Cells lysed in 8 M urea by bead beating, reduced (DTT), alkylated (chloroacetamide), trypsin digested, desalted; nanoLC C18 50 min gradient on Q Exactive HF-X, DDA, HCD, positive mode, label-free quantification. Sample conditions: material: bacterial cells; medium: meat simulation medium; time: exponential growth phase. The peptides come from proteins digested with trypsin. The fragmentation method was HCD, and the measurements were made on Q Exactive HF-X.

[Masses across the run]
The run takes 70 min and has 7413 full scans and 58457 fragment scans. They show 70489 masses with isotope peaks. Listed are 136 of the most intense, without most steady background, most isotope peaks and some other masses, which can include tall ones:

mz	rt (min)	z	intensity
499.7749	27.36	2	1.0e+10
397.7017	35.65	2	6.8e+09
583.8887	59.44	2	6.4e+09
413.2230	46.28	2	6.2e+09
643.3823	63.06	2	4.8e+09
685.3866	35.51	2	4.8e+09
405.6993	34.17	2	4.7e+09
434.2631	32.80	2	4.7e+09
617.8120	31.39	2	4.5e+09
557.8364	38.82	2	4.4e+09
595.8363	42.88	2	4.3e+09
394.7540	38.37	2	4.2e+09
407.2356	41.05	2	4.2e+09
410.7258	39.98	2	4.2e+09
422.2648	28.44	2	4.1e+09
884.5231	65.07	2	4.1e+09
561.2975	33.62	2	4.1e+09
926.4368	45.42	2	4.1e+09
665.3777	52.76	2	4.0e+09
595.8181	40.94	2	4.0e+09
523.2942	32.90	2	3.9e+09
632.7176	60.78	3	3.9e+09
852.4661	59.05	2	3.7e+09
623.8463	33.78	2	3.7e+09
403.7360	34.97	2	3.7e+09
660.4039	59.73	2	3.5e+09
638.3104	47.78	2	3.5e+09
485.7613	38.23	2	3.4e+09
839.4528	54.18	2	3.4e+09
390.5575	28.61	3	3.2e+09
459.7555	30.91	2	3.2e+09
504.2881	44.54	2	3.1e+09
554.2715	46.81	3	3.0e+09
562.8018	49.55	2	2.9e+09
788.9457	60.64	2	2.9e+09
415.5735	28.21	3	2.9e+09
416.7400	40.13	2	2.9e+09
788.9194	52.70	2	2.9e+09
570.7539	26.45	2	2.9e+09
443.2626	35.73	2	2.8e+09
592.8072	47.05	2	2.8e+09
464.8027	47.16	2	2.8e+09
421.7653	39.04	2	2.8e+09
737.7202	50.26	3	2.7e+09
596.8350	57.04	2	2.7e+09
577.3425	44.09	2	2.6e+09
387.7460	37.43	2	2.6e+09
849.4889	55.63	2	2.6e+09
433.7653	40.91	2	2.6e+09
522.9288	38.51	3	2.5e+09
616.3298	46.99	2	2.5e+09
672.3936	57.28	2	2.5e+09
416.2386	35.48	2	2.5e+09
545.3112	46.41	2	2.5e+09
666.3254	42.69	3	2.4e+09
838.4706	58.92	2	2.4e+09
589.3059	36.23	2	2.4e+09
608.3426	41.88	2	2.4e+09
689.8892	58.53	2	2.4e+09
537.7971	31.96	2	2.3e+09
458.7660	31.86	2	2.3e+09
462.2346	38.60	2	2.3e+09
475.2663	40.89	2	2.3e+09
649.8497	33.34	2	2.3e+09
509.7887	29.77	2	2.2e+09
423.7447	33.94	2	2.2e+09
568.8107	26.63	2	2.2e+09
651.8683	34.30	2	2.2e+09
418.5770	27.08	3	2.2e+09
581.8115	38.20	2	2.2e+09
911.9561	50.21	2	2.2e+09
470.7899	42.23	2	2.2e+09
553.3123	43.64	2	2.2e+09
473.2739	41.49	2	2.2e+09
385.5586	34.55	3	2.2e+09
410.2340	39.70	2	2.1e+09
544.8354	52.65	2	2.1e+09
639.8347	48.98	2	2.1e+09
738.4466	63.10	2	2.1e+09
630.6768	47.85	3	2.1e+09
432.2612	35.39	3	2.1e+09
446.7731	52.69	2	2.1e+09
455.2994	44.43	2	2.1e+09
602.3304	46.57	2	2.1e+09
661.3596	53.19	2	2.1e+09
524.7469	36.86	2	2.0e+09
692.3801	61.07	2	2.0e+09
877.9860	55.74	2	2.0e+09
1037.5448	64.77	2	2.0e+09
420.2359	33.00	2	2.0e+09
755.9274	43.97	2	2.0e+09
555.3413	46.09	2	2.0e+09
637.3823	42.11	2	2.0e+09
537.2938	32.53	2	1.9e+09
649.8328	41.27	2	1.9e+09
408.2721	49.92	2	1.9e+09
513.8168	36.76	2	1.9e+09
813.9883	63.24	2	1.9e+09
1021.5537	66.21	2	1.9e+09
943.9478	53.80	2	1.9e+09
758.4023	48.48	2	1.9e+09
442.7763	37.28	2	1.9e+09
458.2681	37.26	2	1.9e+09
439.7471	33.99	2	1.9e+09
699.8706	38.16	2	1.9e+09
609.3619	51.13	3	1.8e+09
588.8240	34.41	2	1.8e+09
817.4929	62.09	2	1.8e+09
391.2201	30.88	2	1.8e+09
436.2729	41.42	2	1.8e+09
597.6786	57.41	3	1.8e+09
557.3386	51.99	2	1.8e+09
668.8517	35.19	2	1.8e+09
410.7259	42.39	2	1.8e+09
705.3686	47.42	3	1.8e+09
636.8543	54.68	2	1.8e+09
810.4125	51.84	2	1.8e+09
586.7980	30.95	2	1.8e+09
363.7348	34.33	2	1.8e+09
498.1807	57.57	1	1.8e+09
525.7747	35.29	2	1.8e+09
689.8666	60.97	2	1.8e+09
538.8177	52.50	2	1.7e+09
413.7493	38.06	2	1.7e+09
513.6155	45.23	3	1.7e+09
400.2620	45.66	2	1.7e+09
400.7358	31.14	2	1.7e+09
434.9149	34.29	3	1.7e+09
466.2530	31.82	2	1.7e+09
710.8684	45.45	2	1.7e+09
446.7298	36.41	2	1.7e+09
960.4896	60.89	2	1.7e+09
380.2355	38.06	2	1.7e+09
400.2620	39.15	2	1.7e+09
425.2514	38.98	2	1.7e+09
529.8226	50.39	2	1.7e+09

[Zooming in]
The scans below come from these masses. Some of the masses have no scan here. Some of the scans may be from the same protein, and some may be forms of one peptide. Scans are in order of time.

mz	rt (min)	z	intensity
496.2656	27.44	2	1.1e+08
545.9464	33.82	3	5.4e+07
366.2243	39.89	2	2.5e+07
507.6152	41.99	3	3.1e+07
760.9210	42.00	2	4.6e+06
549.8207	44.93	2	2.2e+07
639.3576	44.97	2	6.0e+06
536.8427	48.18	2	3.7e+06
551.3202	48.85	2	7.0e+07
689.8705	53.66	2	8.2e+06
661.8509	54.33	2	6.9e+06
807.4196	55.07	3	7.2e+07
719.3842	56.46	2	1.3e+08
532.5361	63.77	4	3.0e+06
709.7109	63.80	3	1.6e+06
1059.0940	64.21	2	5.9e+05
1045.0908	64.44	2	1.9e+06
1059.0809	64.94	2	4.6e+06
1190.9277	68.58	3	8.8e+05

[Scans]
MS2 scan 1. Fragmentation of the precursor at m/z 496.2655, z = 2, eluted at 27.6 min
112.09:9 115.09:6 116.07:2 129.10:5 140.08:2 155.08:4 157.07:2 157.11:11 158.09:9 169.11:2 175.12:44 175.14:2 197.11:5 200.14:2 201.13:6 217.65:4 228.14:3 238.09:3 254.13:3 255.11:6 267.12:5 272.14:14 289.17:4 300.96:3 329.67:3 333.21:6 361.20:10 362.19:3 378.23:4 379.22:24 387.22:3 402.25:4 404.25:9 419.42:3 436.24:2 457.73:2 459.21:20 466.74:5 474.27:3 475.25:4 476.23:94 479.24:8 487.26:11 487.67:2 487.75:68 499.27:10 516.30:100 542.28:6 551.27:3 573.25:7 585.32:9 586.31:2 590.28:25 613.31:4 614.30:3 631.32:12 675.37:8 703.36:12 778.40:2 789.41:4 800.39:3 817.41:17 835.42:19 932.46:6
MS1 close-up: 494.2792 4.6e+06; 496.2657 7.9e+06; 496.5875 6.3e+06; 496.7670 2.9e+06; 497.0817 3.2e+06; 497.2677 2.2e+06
Peak identities: 175.12 [y1 +R], 289.17 [y2 +N], 402.25 [y3 +I], 516.30 [y4 +N], 631.32 [y5 +N[Deamidated]], 778.40 [y6 +F], 835.42 [y7 +G], 361.20 [b3 +RGF], 476.23 [b4 +N[Deamidated]], 590.28 [b5 +N], 703.36 [b6 +I], 817.41 [b7 +N], 157.11 [y1-18], 158.09 [y1-17], 272.14 [y2-17], 499.27 [y4-17], 614.30 [y5-17], 197.11 [b2-17], 459.21 [b4-17], 573.25 [b5-17], 800.39 [b7-17], 333.21 [a3], 675.37 [a6], 789.41 [a7], 487.26 [parent-18(2+)], 487.75 [parent-17(2+)], 200.14 [internal-NI-28], 228.14 [internal-NI], 112.09 [immonium R-17]
Best match: RGFN[Deamidated]NINR, 99%
Protein: Large ribosomal subunit protein uL15 (rplO, A0A1D2LJQ8)

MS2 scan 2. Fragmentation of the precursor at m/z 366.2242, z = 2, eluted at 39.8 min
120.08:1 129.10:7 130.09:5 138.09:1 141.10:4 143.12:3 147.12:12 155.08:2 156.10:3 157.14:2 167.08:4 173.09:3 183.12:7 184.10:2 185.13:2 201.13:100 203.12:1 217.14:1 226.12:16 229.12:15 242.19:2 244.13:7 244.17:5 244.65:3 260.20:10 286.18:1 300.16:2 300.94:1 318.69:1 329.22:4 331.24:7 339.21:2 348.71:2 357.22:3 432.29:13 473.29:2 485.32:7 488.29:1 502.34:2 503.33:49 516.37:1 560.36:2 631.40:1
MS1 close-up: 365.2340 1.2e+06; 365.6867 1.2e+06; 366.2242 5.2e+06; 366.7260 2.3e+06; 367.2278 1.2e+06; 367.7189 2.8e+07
Peak identities: 147.12 [y1 +K], 260.20 [y2 +L], 331.24 [y3 +A], 432.29 [y4 +T], 503.33 [y5 +A], 229.12 [b2 +DL], 300.16 [b3 +A], 129.10 [y1-18], 130.09 [y1-17], 242.19 [y2-18], 485.32 [y5-18], 201.13 [a2], 357.22 [parent-18(2+)], 155.08 [internal-AT-18], 157.14 [internal-LA-28], 173.09 [internal-AT], 185.13 [internal-LA], 226.12 [internal-ATA-18], 244.13 [internal-ATA], 286.18 [internal-LAT]
Best match: DLATALK, 80%
Protein: Fe-S cluster assembly protein SufD (sufD, A0A1D2LDN5), if the peptide is right

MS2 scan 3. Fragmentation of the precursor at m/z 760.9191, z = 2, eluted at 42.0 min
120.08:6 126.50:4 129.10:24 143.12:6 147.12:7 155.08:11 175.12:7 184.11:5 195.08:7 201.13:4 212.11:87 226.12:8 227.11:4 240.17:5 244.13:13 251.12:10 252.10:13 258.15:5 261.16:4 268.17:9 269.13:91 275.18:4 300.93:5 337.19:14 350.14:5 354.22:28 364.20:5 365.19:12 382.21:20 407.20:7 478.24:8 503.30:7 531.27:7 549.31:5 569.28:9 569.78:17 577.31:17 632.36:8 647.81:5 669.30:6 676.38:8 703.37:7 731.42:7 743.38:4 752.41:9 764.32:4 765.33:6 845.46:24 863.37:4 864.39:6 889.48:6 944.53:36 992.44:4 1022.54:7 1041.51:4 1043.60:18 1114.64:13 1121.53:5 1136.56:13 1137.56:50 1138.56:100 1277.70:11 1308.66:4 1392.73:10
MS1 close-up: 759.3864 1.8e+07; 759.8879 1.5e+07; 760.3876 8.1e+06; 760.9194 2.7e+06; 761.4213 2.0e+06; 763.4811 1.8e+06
Peak identities: 175.12 [y1 +R], 503.30 [y4 +TLN], 731.42 [y6 +VE], 845.46 [y7 +N], 944.53 [y8 +V], 1043.60 [y9 +V], 1114.64 [y10 +A], 1277.70 [y11 +Y], 1392.73 [y12 +D], 244.13 [b2 +KD], 407.20 [b3 +Y], 478.24 [b4 +A], 577.31 [b5 +V], 676.38 [b6 +V], 549.31 [y10-17(2+)], 226.12 [b2-18], 227.11 [b2-17], 752.41 [parent-17(2+)], 350.14 [internal-DYA]
Best match: KDYAVVNVETLNR, 99%
Protein: Large ribosomal subunit protein uL15 (rplO, A0A1D2LJQ8)

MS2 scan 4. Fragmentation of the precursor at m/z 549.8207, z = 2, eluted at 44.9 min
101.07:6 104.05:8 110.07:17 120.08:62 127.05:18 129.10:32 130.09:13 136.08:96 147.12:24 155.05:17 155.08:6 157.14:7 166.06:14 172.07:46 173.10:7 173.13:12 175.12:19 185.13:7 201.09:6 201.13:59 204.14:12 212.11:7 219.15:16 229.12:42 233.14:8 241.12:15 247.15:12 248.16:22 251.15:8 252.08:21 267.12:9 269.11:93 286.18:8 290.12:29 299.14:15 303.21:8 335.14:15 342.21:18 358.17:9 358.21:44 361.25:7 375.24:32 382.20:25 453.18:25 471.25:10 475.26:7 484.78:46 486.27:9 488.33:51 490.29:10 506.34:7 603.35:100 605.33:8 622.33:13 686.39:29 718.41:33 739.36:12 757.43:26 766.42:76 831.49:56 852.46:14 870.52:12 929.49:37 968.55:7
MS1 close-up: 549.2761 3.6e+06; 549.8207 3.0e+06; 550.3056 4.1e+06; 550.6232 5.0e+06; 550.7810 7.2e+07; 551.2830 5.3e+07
Peak identities: 147.12 [y1 +K], 358.21 [y3 +PN], 686.39 [y7], 757.43 [y8 +A], 870.52 [y9 +L], 229.12 [b2 +DI], 342.21 [b3 +L], 129.10 [y1-18], 130.09 [y1-17], 201.13 [a2]
Best match: DILAGASLPNK, 99%
Protein: CYTH domain-containing protein (CNY62_03085, A0A291KED7)
Likely also present: MHILDEITK/2 at m/z 550.30, with 248.16 [y2], 269.11 [b2], 361.25 [y3], 382.20 [b3], 490.29 [y4], 718.41 [y6], 739.36 [b6], 831.49 [y7]

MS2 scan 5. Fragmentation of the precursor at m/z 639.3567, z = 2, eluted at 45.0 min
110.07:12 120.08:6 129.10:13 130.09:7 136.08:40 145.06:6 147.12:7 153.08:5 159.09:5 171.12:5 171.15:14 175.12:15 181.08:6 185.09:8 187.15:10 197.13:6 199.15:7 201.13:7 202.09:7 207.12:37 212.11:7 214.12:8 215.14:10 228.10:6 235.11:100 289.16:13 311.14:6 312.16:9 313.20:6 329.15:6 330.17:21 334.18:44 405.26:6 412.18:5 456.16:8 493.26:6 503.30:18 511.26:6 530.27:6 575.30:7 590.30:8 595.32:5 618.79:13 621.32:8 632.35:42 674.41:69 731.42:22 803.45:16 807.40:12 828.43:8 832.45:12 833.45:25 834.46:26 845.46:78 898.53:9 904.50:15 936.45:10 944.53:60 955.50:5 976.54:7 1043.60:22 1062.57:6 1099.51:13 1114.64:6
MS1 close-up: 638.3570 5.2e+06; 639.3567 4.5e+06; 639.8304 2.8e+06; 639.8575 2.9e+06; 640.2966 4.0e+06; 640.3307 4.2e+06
Relative to scan 3, this peptide measures about 243.12 Da lighter. The peaks in common include that scan's y1, y4, y6, y7, y8, y9 and y10. Shifted by that mass: scan 3's b4 to 235.11 (b2 here), b5 to 334.18 (b3 here).
Peak identities: 175.12 [y1 +R], 503.30 [y4 +TLN], 632.35 [y5 +E], 731.42 [y6 +V], 845.46 [y7 +N], 944.53 [y8 +V], 1043.60 [y9 +V], 1114.64 [y10 +A], 235.11 [b2 +YA], 334.18 [b3 +V], 828.43 [y7-17], 530.27 [b5-17], 207.12 [a2], 171.12 [internal-AV], 171.15 [internal-VV-28], 187.15 [internal-TL-28], 197.13 [internal-TL-18], 199.15 [internal-VV], 214.12 [internal-VN], 215.14 [internal-TL], 312.16 [internal-VET-18], 330.17 [internal-VET], 136.08 [immonium Y]
Best match: YAVVNVETLNR, 99%
Protein: Large ribosomal subunit protein uL15 (rplO, A0A1D2LJQ8)

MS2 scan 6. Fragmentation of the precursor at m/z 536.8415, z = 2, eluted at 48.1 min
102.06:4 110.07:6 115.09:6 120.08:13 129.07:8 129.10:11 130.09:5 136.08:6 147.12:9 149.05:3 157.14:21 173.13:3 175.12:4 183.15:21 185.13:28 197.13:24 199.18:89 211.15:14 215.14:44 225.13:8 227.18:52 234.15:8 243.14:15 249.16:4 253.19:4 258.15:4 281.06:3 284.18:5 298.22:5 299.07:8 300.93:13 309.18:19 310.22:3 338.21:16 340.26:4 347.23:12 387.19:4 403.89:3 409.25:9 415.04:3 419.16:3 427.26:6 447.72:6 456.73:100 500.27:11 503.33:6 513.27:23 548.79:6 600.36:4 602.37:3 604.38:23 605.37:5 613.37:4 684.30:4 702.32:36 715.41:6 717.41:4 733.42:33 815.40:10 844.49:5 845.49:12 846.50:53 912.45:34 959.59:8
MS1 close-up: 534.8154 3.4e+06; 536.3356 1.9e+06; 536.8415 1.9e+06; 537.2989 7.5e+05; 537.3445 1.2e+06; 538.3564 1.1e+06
Peak identities: 147.12 [y1 +K], 234.15 [y2 +S], 347.23 [y3 +I], 503.33 [y5 +GV], 604.38 [y6 +T], 733.42 [y7 +E], 846.50 [y8 +I], 959.59 [y9 +L], 227.18 [b2 +LL], 340.26 [b3 +I], 129.10 [y1-18], 130.09 [y1-17], 715.41 [y7-18], 199.18 [a2], 258.15 [internal-TGV], 387.19 [internal-ETGV], 102.06 [immonium E]
Best match: LLIETGVISK, 99%
Protein: Large ribosomal subunit protein uL15 (rplO, A0A1D2LJQ8)

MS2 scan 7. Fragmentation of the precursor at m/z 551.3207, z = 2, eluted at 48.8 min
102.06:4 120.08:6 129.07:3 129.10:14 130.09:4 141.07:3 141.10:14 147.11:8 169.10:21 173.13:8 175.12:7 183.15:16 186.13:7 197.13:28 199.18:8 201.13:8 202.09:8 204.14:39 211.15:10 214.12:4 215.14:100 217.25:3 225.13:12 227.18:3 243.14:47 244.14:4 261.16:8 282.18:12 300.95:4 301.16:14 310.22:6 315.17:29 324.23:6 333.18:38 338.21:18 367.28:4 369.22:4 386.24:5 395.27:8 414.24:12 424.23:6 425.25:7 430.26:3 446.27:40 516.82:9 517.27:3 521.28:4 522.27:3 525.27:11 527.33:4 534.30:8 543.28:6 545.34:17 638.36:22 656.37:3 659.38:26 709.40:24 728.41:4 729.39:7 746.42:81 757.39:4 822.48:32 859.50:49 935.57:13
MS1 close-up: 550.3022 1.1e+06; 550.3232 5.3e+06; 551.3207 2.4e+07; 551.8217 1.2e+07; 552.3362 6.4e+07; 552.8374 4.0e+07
Peak identities: 147.11 [y1 +K], 204.14 [y2 +G], 333.18 [y3 +E], 446.27 [y4 +I], 545.34 [y5 +V], 659.38 [y6 +N], 746.42 [y7 +S], 859.50 [y8 +L], 430.26 [y8(2+)], 243.14 [b2 +EL], 656.37 [b6], 129.10 [y1-18], 130.09 [y1-17], 186.13 [y2-18], 315.17 [y3-18], 527.33 [y5-18], 728.41 [y7-18], 729.39 [y7-17], 225.13 [b2-18], 338.21 [b3-18], 425.25 [b4-18], 638.36 [b6-18], 102.06 [a1], 215.14 [a2], 173.13 [internal-LS-28], 199.18 [internal-LL-28], 201.13 [internal-LS], 202.09 [internal-SN], 214.12 [internal-NV], 227.18 [internal-LL], 301.16 [internal-SNV], 414.24 [internal-LSNV]
Best match: ELLSNVIEGK, 99%
Protein: Fe-S cluster assembly protein SufD (sufD, A0A1D2LDN5)

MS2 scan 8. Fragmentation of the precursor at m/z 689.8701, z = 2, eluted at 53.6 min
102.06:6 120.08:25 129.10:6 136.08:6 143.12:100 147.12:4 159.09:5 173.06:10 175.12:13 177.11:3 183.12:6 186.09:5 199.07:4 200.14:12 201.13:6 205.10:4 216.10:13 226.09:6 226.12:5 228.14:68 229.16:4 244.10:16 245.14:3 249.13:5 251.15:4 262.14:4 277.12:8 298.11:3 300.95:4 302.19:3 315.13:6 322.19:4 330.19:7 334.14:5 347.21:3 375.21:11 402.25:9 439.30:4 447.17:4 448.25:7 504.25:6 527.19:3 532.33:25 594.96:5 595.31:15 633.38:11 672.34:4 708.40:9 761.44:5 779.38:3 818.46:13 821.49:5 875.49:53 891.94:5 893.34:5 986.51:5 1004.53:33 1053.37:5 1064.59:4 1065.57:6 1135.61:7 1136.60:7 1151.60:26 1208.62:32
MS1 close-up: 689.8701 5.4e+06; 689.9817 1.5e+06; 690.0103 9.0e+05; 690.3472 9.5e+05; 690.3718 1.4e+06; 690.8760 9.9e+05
Peak identities: 175.12 [y1 +R], 322.19 [y2 +F], 532.33 [y4 +PL], 633.38 [y5 +T], 761.44 [y6 +Q], 818.46 [y7 +G], 875.49 [y8 +G], 1004.53 [y9 +E], 1151.60 [y10 +F], 1208.62 [y11 +G], 228.14 [b2 +[Carbamidomethyl]-LG], 375.21 [b3 +F], 504.25 [b4 +E], 986.51 [y9-18], 143.12 [a1], 200.14 [a2], 347.21 [a3], 177.11 [internal-GF-28], 186.09 [internal-GQ], 205.10 [internal-GF], 226.09 [internal-EGG-18], 244.10 [internal-EGG], 249.13 [internal-FE-28], 277.12 [internal-FE], 334.14 [internal-GFE], 102.06 [immonium E], 120.08 [immonium F]
Best match: [Carbamidomethyl]-LGFEGGQTPLFR, 85%
Protein: Large ribosomal subunit protein uL15 (rplO, A0A1D2LJQ8)

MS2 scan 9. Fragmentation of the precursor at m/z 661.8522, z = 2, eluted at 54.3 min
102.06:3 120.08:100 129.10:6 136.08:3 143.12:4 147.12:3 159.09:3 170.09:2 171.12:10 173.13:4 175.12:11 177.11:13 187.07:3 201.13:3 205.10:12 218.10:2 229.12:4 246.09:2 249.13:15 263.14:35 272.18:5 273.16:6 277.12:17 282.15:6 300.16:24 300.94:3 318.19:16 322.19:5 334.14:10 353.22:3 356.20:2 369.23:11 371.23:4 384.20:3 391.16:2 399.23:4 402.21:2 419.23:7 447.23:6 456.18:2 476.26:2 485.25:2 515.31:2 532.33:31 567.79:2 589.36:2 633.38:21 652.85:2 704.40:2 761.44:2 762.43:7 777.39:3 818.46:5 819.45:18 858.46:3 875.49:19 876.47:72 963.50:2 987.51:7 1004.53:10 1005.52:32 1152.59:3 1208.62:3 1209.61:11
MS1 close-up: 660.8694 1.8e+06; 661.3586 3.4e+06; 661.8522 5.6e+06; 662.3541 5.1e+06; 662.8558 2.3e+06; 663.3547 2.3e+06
Compared with scan 8, this peptide measures about 56.04 Da lighter. Shared peaks include scan 8's y1, y2, y4 and y5. Shifted by that mass: that scan's y7 to 762.43 (y6 here), y8 to 819.45 (y7 here), y11 to 1152.59 (y10 here).
Peak identities: 175.12 [y1 +R], 322.19 [y2 +F], 532.33 [y4 +PL], 633.38 [y5 +T], 762.43 [y6 +Q[Deamidated]], 819.45 [y7 +G], 876.47 [y8 +G], 1005.52 [y9 +E], 1152.59 [y10 +F], 1209.61 [y11 +G], 171.12 [b2 +LG], 318.19 [b3 +F], 447.23 [b4 +E], 515.31 [y4-17], 858.46 [y8-18], 987.51 [y9-18], 567.79 [y10-18(2+)], 143.12 [a2], 419.23 [a4], 652.85 [parent-18(2+)], 177.11 [internal-GF-28], 187.07 [internal-EG], 205.10 [internal-GF], 249.13 [internal-FE-28], 277.12 [internal-FE], 334.14 [internal-GFE], 391.16 [internal-GFEG], 102.06 [immonium E], 120.08 [immonium F]
Best match: LGFEGGQ[Deamidated]TPLFR, 98%
Protein: Large ribosomal subunit protein uL15 (rplO, A0A1D2LJQ8)

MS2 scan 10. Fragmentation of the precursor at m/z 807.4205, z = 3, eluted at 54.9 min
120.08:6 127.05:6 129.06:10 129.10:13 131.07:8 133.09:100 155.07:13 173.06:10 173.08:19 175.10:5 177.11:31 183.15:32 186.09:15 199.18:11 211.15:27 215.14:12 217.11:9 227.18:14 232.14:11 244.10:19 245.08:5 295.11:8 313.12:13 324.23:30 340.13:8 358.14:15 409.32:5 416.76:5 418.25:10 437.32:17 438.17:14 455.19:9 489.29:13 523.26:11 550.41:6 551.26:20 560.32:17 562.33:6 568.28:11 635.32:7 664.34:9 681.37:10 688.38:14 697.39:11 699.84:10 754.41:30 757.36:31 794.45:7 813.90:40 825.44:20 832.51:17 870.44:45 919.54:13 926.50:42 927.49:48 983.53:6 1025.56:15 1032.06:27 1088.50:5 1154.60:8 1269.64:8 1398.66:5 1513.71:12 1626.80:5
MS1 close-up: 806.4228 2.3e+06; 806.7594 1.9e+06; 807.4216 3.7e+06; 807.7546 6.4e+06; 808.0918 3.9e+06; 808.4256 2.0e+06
Peak identities: 232.14 [y2 +GR], 418.25 [y4 +SV], 489.29 [y5 +A], 560.32 [y6 +A], 697.39 [y7 +H], 754.41 [y8 +G], 825.44 [y9 +A], 926.50 [y10 +T], 1025.56 [y11 +V], 1154.60 [y12 +E], 1269.64 [y13 +D], 635.32 [y13(2+)], 699.84 [y14(2+) +E], 1513.71 [y15 +D], 757.36 [y15(2+)], 1626.80 [y16 +I], 813.90 [y16(2+)], 870.44 [y17(2+) +L], 983.53 [y19(2+) +IL], 1032.06 [y20(2+) +P], 173.06 [b2 +GD], 244.10 [b3 +A], 358.14 [b4 +N], 455.19 [b5 +P], 568.28 [b6 +I], 681.37 [b7 +L], 794.45 [b8 +L], 340.13 [b4-18], 438.17 [b5-17], 551.26 [b6-17], 664.34 [b7-17], 183.15 [internal-PI-28], 186.09 [internal-AN], 199.18 [internal-IL-28], 211.15 [internal-PI], 227.18 [internal-IL], 245.08 [internal-DE], 324.23 [internal-PIL], 437.32 [internal-PILL], 550.41 [internal-PILLI]
Best match: GDANPILLIDEDEVTAGHAASVGR, 99%
Protein: Fe-S cluster assembly protein SufD (sufD, A0A1D2LDN5)

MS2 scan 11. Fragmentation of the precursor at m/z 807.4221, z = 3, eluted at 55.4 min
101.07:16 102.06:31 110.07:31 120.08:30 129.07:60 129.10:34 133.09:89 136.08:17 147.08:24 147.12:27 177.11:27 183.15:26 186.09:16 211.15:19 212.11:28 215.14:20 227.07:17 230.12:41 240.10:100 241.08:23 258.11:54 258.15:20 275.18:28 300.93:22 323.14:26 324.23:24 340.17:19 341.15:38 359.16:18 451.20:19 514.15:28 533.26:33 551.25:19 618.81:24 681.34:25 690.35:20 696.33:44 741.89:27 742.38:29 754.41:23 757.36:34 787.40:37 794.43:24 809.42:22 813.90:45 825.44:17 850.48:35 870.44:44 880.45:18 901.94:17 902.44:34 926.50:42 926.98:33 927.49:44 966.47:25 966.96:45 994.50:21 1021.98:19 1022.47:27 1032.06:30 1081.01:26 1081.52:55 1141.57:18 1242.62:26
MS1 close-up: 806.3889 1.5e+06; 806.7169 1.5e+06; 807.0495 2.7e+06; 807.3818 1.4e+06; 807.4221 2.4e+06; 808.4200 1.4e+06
Same precursor as scan 10 and at about the same time. The peaks in common include scan 10's y8, y9, y10, y15(2+), y16(2+), y17(2+) and y20(2+).
Peak identities: 754.41 [y8], 825.44 [y9 +A], 926.50 [y10 +T], 757.36 [y15(2+)], 813.90 [y16(2+) +I], 870.44 [y17(2+) +L], 926.98 [y18(2+) +L], 1032.06 [y20(2+) +PI], 966.47 [b19(2+)], 551.25 [b6-17], 102.06 [immonium E], 110.07 [immonium H], 927.49 [y18(2+) isotope], 966.96 [b19(2+) isotope]
Best match: GDANPILLIDEDEVTAGHAASVGR, 90%
Protein: Fe-S cluster assembly protein SufD (sufD, A0A1D2LDN5)

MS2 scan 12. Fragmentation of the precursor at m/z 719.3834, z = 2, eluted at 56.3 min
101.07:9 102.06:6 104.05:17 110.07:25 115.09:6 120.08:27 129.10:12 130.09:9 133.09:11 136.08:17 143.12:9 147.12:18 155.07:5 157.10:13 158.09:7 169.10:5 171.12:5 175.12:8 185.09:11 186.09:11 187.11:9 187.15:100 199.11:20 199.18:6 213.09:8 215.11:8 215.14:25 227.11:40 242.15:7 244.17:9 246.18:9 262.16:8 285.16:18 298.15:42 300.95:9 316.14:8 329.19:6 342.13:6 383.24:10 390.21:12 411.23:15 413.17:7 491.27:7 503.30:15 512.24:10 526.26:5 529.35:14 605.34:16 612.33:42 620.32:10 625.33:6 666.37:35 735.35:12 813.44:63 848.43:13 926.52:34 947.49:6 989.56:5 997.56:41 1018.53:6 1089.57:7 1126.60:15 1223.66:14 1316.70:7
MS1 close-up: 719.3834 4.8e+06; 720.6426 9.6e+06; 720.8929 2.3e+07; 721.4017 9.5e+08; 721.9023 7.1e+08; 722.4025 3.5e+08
Peak identities: 175.12 [y1 +R], 262.16 [y2 +S], 390.21 [y3 +Q], 503.30 [y4 +L], 666.37 [y5 +Y], 813.44 [y6 +F], 926.52 [y7 +L], 997.56 [y8 +A], 1126.60 [y9 +E], 1223.66 [y10 +P], 612.33 [y10(2+)], 215.11 [b2 +VD], 512.24 [b5 +PEA], 625.33 [b6 +L], 158.09 [y1-17], 187.11 [a2], 298.15 [internal-PEA], 329.19 [internal-LQS], 342.13 [internal-DPE], 411.23 [internal-PEAL], 413.17 [internal-DPEA], 101.07 [immonium Q], 102.06 [immonium E], 120.08 [immonium F], 136.08 [immonium Y]
Best match: VDPEALFYLQSR, 99%
Protein: Fe-S cluster assembly protein SufD (sufD, A0A1D2LDN5)

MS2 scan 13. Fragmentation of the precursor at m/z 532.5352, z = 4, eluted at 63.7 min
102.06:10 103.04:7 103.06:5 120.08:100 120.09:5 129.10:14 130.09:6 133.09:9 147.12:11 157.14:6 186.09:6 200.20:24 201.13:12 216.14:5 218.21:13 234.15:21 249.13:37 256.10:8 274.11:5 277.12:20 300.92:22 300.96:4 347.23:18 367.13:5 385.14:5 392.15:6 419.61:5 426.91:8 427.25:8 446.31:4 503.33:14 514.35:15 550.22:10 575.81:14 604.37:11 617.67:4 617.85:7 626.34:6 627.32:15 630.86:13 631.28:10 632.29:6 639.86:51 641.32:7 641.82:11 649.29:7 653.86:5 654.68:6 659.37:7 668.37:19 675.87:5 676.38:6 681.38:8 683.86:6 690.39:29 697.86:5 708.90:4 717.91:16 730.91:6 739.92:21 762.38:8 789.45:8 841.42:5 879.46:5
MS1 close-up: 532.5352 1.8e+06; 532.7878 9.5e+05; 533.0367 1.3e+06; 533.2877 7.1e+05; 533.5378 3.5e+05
Relative to scan 6, the neutral mass is about 1054.44 Da heavier. The peaks in common include scan 6's y1, y2, y3, y5 and y6.
Peak identities: 147.12 [y1 +K], 234.15 [y2 +S], 347.23 [y3 +I], 446.31 [y4 +V], 503.33 [y5 +G], 604.37 [y6 +T], 639.86 [y12(2+)], 690.39 [y13(2+) +T], 739.92 [y14(2+) +V], 789.45 [y15(2+) +V], 277.12 [b2 +FE], 392.15 [b3 +D], 550.22 [b5 +GT], 649.29 [b6 +V], 129.10 [y1-18], 130.09 [y1-17], 216.14 [y2-18], 630.86 [y12-18(2+)], 681.38 [y13-18(2+)], 730.91 [y14-18(2+)], 631.28 [b6-18], 249.13 [a2], 201.13 [internal-TV], 256.10 [internal-DGT-18], 274.11 [internal-DGT], 102.06 [immonium E], 120.08 [immonium F]
Best match: FEDGTVVTPALLIETGVISK with a calcium ion in place of two protons (+37.947 Da) (unlocalised), 90%
Protein: Large ribosomal subunit protein uL15 (rplO, A0A1D2LJQ8)

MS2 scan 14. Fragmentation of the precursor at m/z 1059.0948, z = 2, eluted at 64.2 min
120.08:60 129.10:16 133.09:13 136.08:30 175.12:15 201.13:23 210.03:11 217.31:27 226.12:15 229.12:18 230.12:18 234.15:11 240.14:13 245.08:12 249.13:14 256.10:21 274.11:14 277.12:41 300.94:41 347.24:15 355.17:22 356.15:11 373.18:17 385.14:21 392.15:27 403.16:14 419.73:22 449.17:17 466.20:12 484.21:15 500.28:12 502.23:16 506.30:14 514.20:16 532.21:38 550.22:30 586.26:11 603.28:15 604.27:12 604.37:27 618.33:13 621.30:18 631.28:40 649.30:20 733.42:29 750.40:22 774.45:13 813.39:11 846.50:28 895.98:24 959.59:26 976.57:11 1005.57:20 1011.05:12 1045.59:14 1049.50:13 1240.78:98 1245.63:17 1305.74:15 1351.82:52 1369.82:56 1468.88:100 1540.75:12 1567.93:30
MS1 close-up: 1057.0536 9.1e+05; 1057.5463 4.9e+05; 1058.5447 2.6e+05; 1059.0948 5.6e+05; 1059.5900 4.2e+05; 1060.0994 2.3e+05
Relative to scan 13, the neutral mass is about 9.94 Da lighter. The peaks in common include that scan's b2, b3, b5, b6, y2, y3 and y6.
Peak identities: 234.15 [y2 +SK], 347.24 [y3 +I], 604.37 [y6 +TGV], 733.42 [y7 +E], 846.50 [y8 +I], 959.59 [y9 +L], 1240.78 [y12 +PAL], 1369.82 [y13 +T[Formyl]], 1468.88 [y14 +V], 1567.93 [y15 +V], 277.12 [b2 +FE], 392.15 [b3 +D], 449.17 [b4 +G], 550.22 [b5 +T], 649.30 [b6 +V], 129.10 [y1-18], 1351.82 [y13-18], 532.21 [b5-18], 631.28 [b6-18], 249.13 [a2], 621.30 [a6], 201.13 [internal-TV], 229.12 [internal-VT[Formyl]], 245.08 [internal-ED], 256.10 [internal-DGT-18], 274.11 [internal-DGT], 373.18 [internal-DGTV], 120.08 [immonium F]
Best match: FEDGTVVT[Formyl]PALLIETGVISK, 90%
Protein: Large ribosomal subunit protein uL15 (rplO, A0A1D2LJQ8)

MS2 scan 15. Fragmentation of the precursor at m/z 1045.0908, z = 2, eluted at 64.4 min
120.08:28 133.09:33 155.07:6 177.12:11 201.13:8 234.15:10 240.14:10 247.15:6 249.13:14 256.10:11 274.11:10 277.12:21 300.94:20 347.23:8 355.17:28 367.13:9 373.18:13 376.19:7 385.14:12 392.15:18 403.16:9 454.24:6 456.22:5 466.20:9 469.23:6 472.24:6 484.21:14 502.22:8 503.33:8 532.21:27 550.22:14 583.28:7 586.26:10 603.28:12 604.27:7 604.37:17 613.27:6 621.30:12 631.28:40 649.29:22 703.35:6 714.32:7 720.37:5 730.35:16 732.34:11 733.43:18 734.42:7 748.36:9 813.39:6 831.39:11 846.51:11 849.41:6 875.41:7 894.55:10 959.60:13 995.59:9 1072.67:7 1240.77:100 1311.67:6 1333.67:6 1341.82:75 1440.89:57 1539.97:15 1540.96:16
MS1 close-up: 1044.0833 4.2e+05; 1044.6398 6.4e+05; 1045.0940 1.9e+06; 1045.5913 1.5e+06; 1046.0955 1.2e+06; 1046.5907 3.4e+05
Against scan 14, this peptide measures about 28.01 Da lighter. The peaks in common include scan 14's b5, b6, y2, y3, y6, y8, y9 and y12. Shifted by that mass: that scan's y13 to 1341.82, y14 to 1440.89.
Peak identities: 234.15 [y2 +SK], 347.23 [y3 +I], 503.33 [y5 +GV], 604.37 [y6 +T], 846.51 [y8 +IE], 959.60 [y9 +L], 1072.67 [y10 +L], 1240.77 [y12 +PA], 1341.82 [y13 +T], 1440.89 [y14 +V], 277.12 [b2 +FE], 392.15 [b3 +D], 550.22 [b5 +GT], 649.29 [b6 +V], 748.36 [b7 +V], 849.41 [b8 +T], 532.21 [b5-18], 631.28 [b6-18], 730.35 [b7-18], 831.39 [b8-18], 249.13 [a2], 621.30 [a6], 720.37 [a7], 201.13 [internal-TV], 256.10 [internal-DGT-18], 274.11 [internal-DGT], 373.18 [internal-DGTV], 120.08 [immonium F]
Best match: FEDGTVVTPALLIETGVISK, 99%
Protein: Large ribosomal subunit protein uL15 (rplO, A0A1D2LJQ8)

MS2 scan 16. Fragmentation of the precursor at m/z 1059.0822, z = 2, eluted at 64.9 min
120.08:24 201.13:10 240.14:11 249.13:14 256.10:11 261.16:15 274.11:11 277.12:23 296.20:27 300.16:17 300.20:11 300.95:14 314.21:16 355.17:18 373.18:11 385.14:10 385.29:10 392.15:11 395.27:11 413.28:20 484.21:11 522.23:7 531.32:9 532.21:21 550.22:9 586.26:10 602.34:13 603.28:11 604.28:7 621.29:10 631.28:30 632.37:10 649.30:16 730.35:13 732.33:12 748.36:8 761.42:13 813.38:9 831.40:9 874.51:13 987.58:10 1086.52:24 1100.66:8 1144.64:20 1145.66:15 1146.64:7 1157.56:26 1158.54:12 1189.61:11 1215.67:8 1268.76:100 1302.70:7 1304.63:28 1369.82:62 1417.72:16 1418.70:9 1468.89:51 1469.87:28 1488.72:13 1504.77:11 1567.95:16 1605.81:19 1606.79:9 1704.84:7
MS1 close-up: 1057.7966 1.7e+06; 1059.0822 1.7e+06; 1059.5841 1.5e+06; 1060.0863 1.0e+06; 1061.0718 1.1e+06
The same precursor as scan 14. A modification may sit on another residue here, which would move the fragments between the two sites. Shared peaks include that scan's b2, b3, b5, b6, y13, y14 and y15.
Peak identities: 531.32 [y5], 632.37 [y6 +T], 761.42 [y7 +E], 874.51 [y8 +I], 987.58 [y9 +L], 1100.66 [y10 +L], 1268.76 [y12 +PA], 1369.82 [y13 +T], 1468.89 [y14 +V], 1567.95 [y15 +V], 277.12 [b2 +FE], 392.15 [b3 +D], 550.22 [b5 +GT], 649.30 [b6 +V], 748.36 [b7 +V], 532.21 [b5-18], 631.28 [b6-18], 730.35 [b7-18], 831.40 [b8-18], 249.13 [a2], 522.23 [a5], 621.29 [a6], 201.13 [internal-TV], 256.10 [internal-DGT-18], 274.11 [internal-DGT], 300.20 [internal-TVV], 373.18 [internal-DGTV], 395.27 [internal-PALL], 120.08 [immonium F]
Best match: FEDGTVVTPALLIETGVIS[Formyl]K, 80%
Protein: Large ribosomal subunit protein uL15 (rplO, A0A1D2LJQ8), if the peptide is right

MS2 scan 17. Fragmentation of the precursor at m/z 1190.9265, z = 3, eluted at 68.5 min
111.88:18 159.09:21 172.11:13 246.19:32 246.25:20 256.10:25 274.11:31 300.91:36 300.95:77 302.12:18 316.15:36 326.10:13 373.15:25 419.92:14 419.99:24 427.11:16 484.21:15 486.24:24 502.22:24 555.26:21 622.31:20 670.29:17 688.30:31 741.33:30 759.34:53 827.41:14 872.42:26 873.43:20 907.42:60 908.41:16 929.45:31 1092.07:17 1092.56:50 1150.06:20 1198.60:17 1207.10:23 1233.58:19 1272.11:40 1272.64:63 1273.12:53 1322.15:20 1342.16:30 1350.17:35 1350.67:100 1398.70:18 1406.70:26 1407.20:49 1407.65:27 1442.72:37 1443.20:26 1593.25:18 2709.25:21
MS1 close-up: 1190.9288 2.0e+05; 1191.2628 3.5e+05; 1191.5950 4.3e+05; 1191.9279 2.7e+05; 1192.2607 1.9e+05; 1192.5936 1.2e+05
Peak identities: 246.19 [y2 +VK], 622.31 [y6], 907.42 [y9 +GNN], 1092.07 [y21(2+)], 1272.11 [y24(2+) +MNN[Deamidated]], 1350.17 [y26(2+) +GV], 1406.70 [y27(2+) +L], 274.11 [b3 +DAS], 502.22 [b5 +LD], 688.30 [b6 +W], 759.34 [b7 +A], 872.42 [b8 +L], 929.45 [b9 +G], 172.11 [y3-18(2+)], 256.10 [b3-18], 484.21 [b5-18], 670.29 [b6-18], 741.33 [b7-18], 316.15 [internal-SLD], 373.15 [internal-DWA], 486.24 [internal-LDWA], 159.09 [immonium W], 1350.67 [y26(2+) isotope], 1407.20 [y27(2+) isotope]
Best match: DASLDWALGVMNN[Deamidated]GNTVINHLTNLVGNNSSSDVK, 35% or DASLDWALGVMNNGNTVINHLTN[Deamidated]LVGNNSSSDVK, 15% or DASLDWALGVMNNGNTVIN[Deamidated]HLTNLVGNNSSSDVK, 15% or DASLDWALGVMNNGN[Deamidated]TVINHLTNLVGNNSSSDVK, 10%
The fragments leave the site open.
Protein: Fe-S cluster assembly protein SufD (sufD, A0A1D2LDN5), if the peptide is right

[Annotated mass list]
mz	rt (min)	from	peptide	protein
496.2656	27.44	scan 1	RGFN[Deamidated]NINR	rplO
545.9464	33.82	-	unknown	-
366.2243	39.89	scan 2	DLATALK (uncertain)	sufD, if the peptide is right
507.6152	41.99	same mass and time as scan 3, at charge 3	KDYAVVNVETLNR	rplO
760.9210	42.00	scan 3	KDYAVVNVETLNR	rplO
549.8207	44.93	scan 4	DILAGASLPNK	CYTH domain-containing protein (A0A291KED7)
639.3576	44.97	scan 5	YAVVNVETLNR	rplO
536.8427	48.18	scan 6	LLIETGVISK	rplO
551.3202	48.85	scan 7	ELLSNVIEGK	sufD
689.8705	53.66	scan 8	[Carbamidomethyl]-LGFEGGQTPLFR	rplO
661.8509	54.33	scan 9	LGFEGGQ[Deamidated]TPLFR	rplO
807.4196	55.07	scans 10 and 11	GDANPILLIDEDEVTAGHAASVGR	sufD
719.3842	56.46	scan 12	VDPEALFYLQSR	sufD
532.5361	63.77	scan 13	FEDGTVVTPALLIETGVISK with a calcium ion in place of two protons (+37.947 Da); the site is not settled	rplO
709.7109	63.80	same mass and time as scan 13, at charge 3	FEDGTVVTPALLIETGVISK and a calcium ion in place of two protons (+37.947 Da), position not fixed by the fragments	rplO
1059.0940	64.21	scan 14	FEDGTVVT[Formyl]PALLIETGVISK	rplO
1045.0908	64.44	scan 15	FEDGTVVTPALLIETGVISK	rplO
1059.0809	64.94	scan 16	FEDGTVVTPALLIETGVIS[Formyl]K (uncertain)	rplO, if the peptide is right
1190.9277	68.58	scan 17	DASLDWALGVMNN[Deamidated]GNTVINHLTNLVGNNSSSDVK (only a guess)	sufD, if the peptide is right

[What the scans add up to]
- Scans 1, 3, 5, 6, 8, 9, 13, 14 and 15: 6 peptides of Large ribosomal subunit protein uL15 (rplO, A0A1D2LJQ8). These scans cover residues 48-59 and 64-104 of its 146 residues. Scan 16 may belong here too.
- Scans 7, 10, 11 and 12: 3 peptides of Fe-S cluster assembly protein SufD (sufD, A0A1D2LDN5). These scans cover residues 359-394 and 424-433 of its 436 residues. Scans 2 and 17 may belong here too.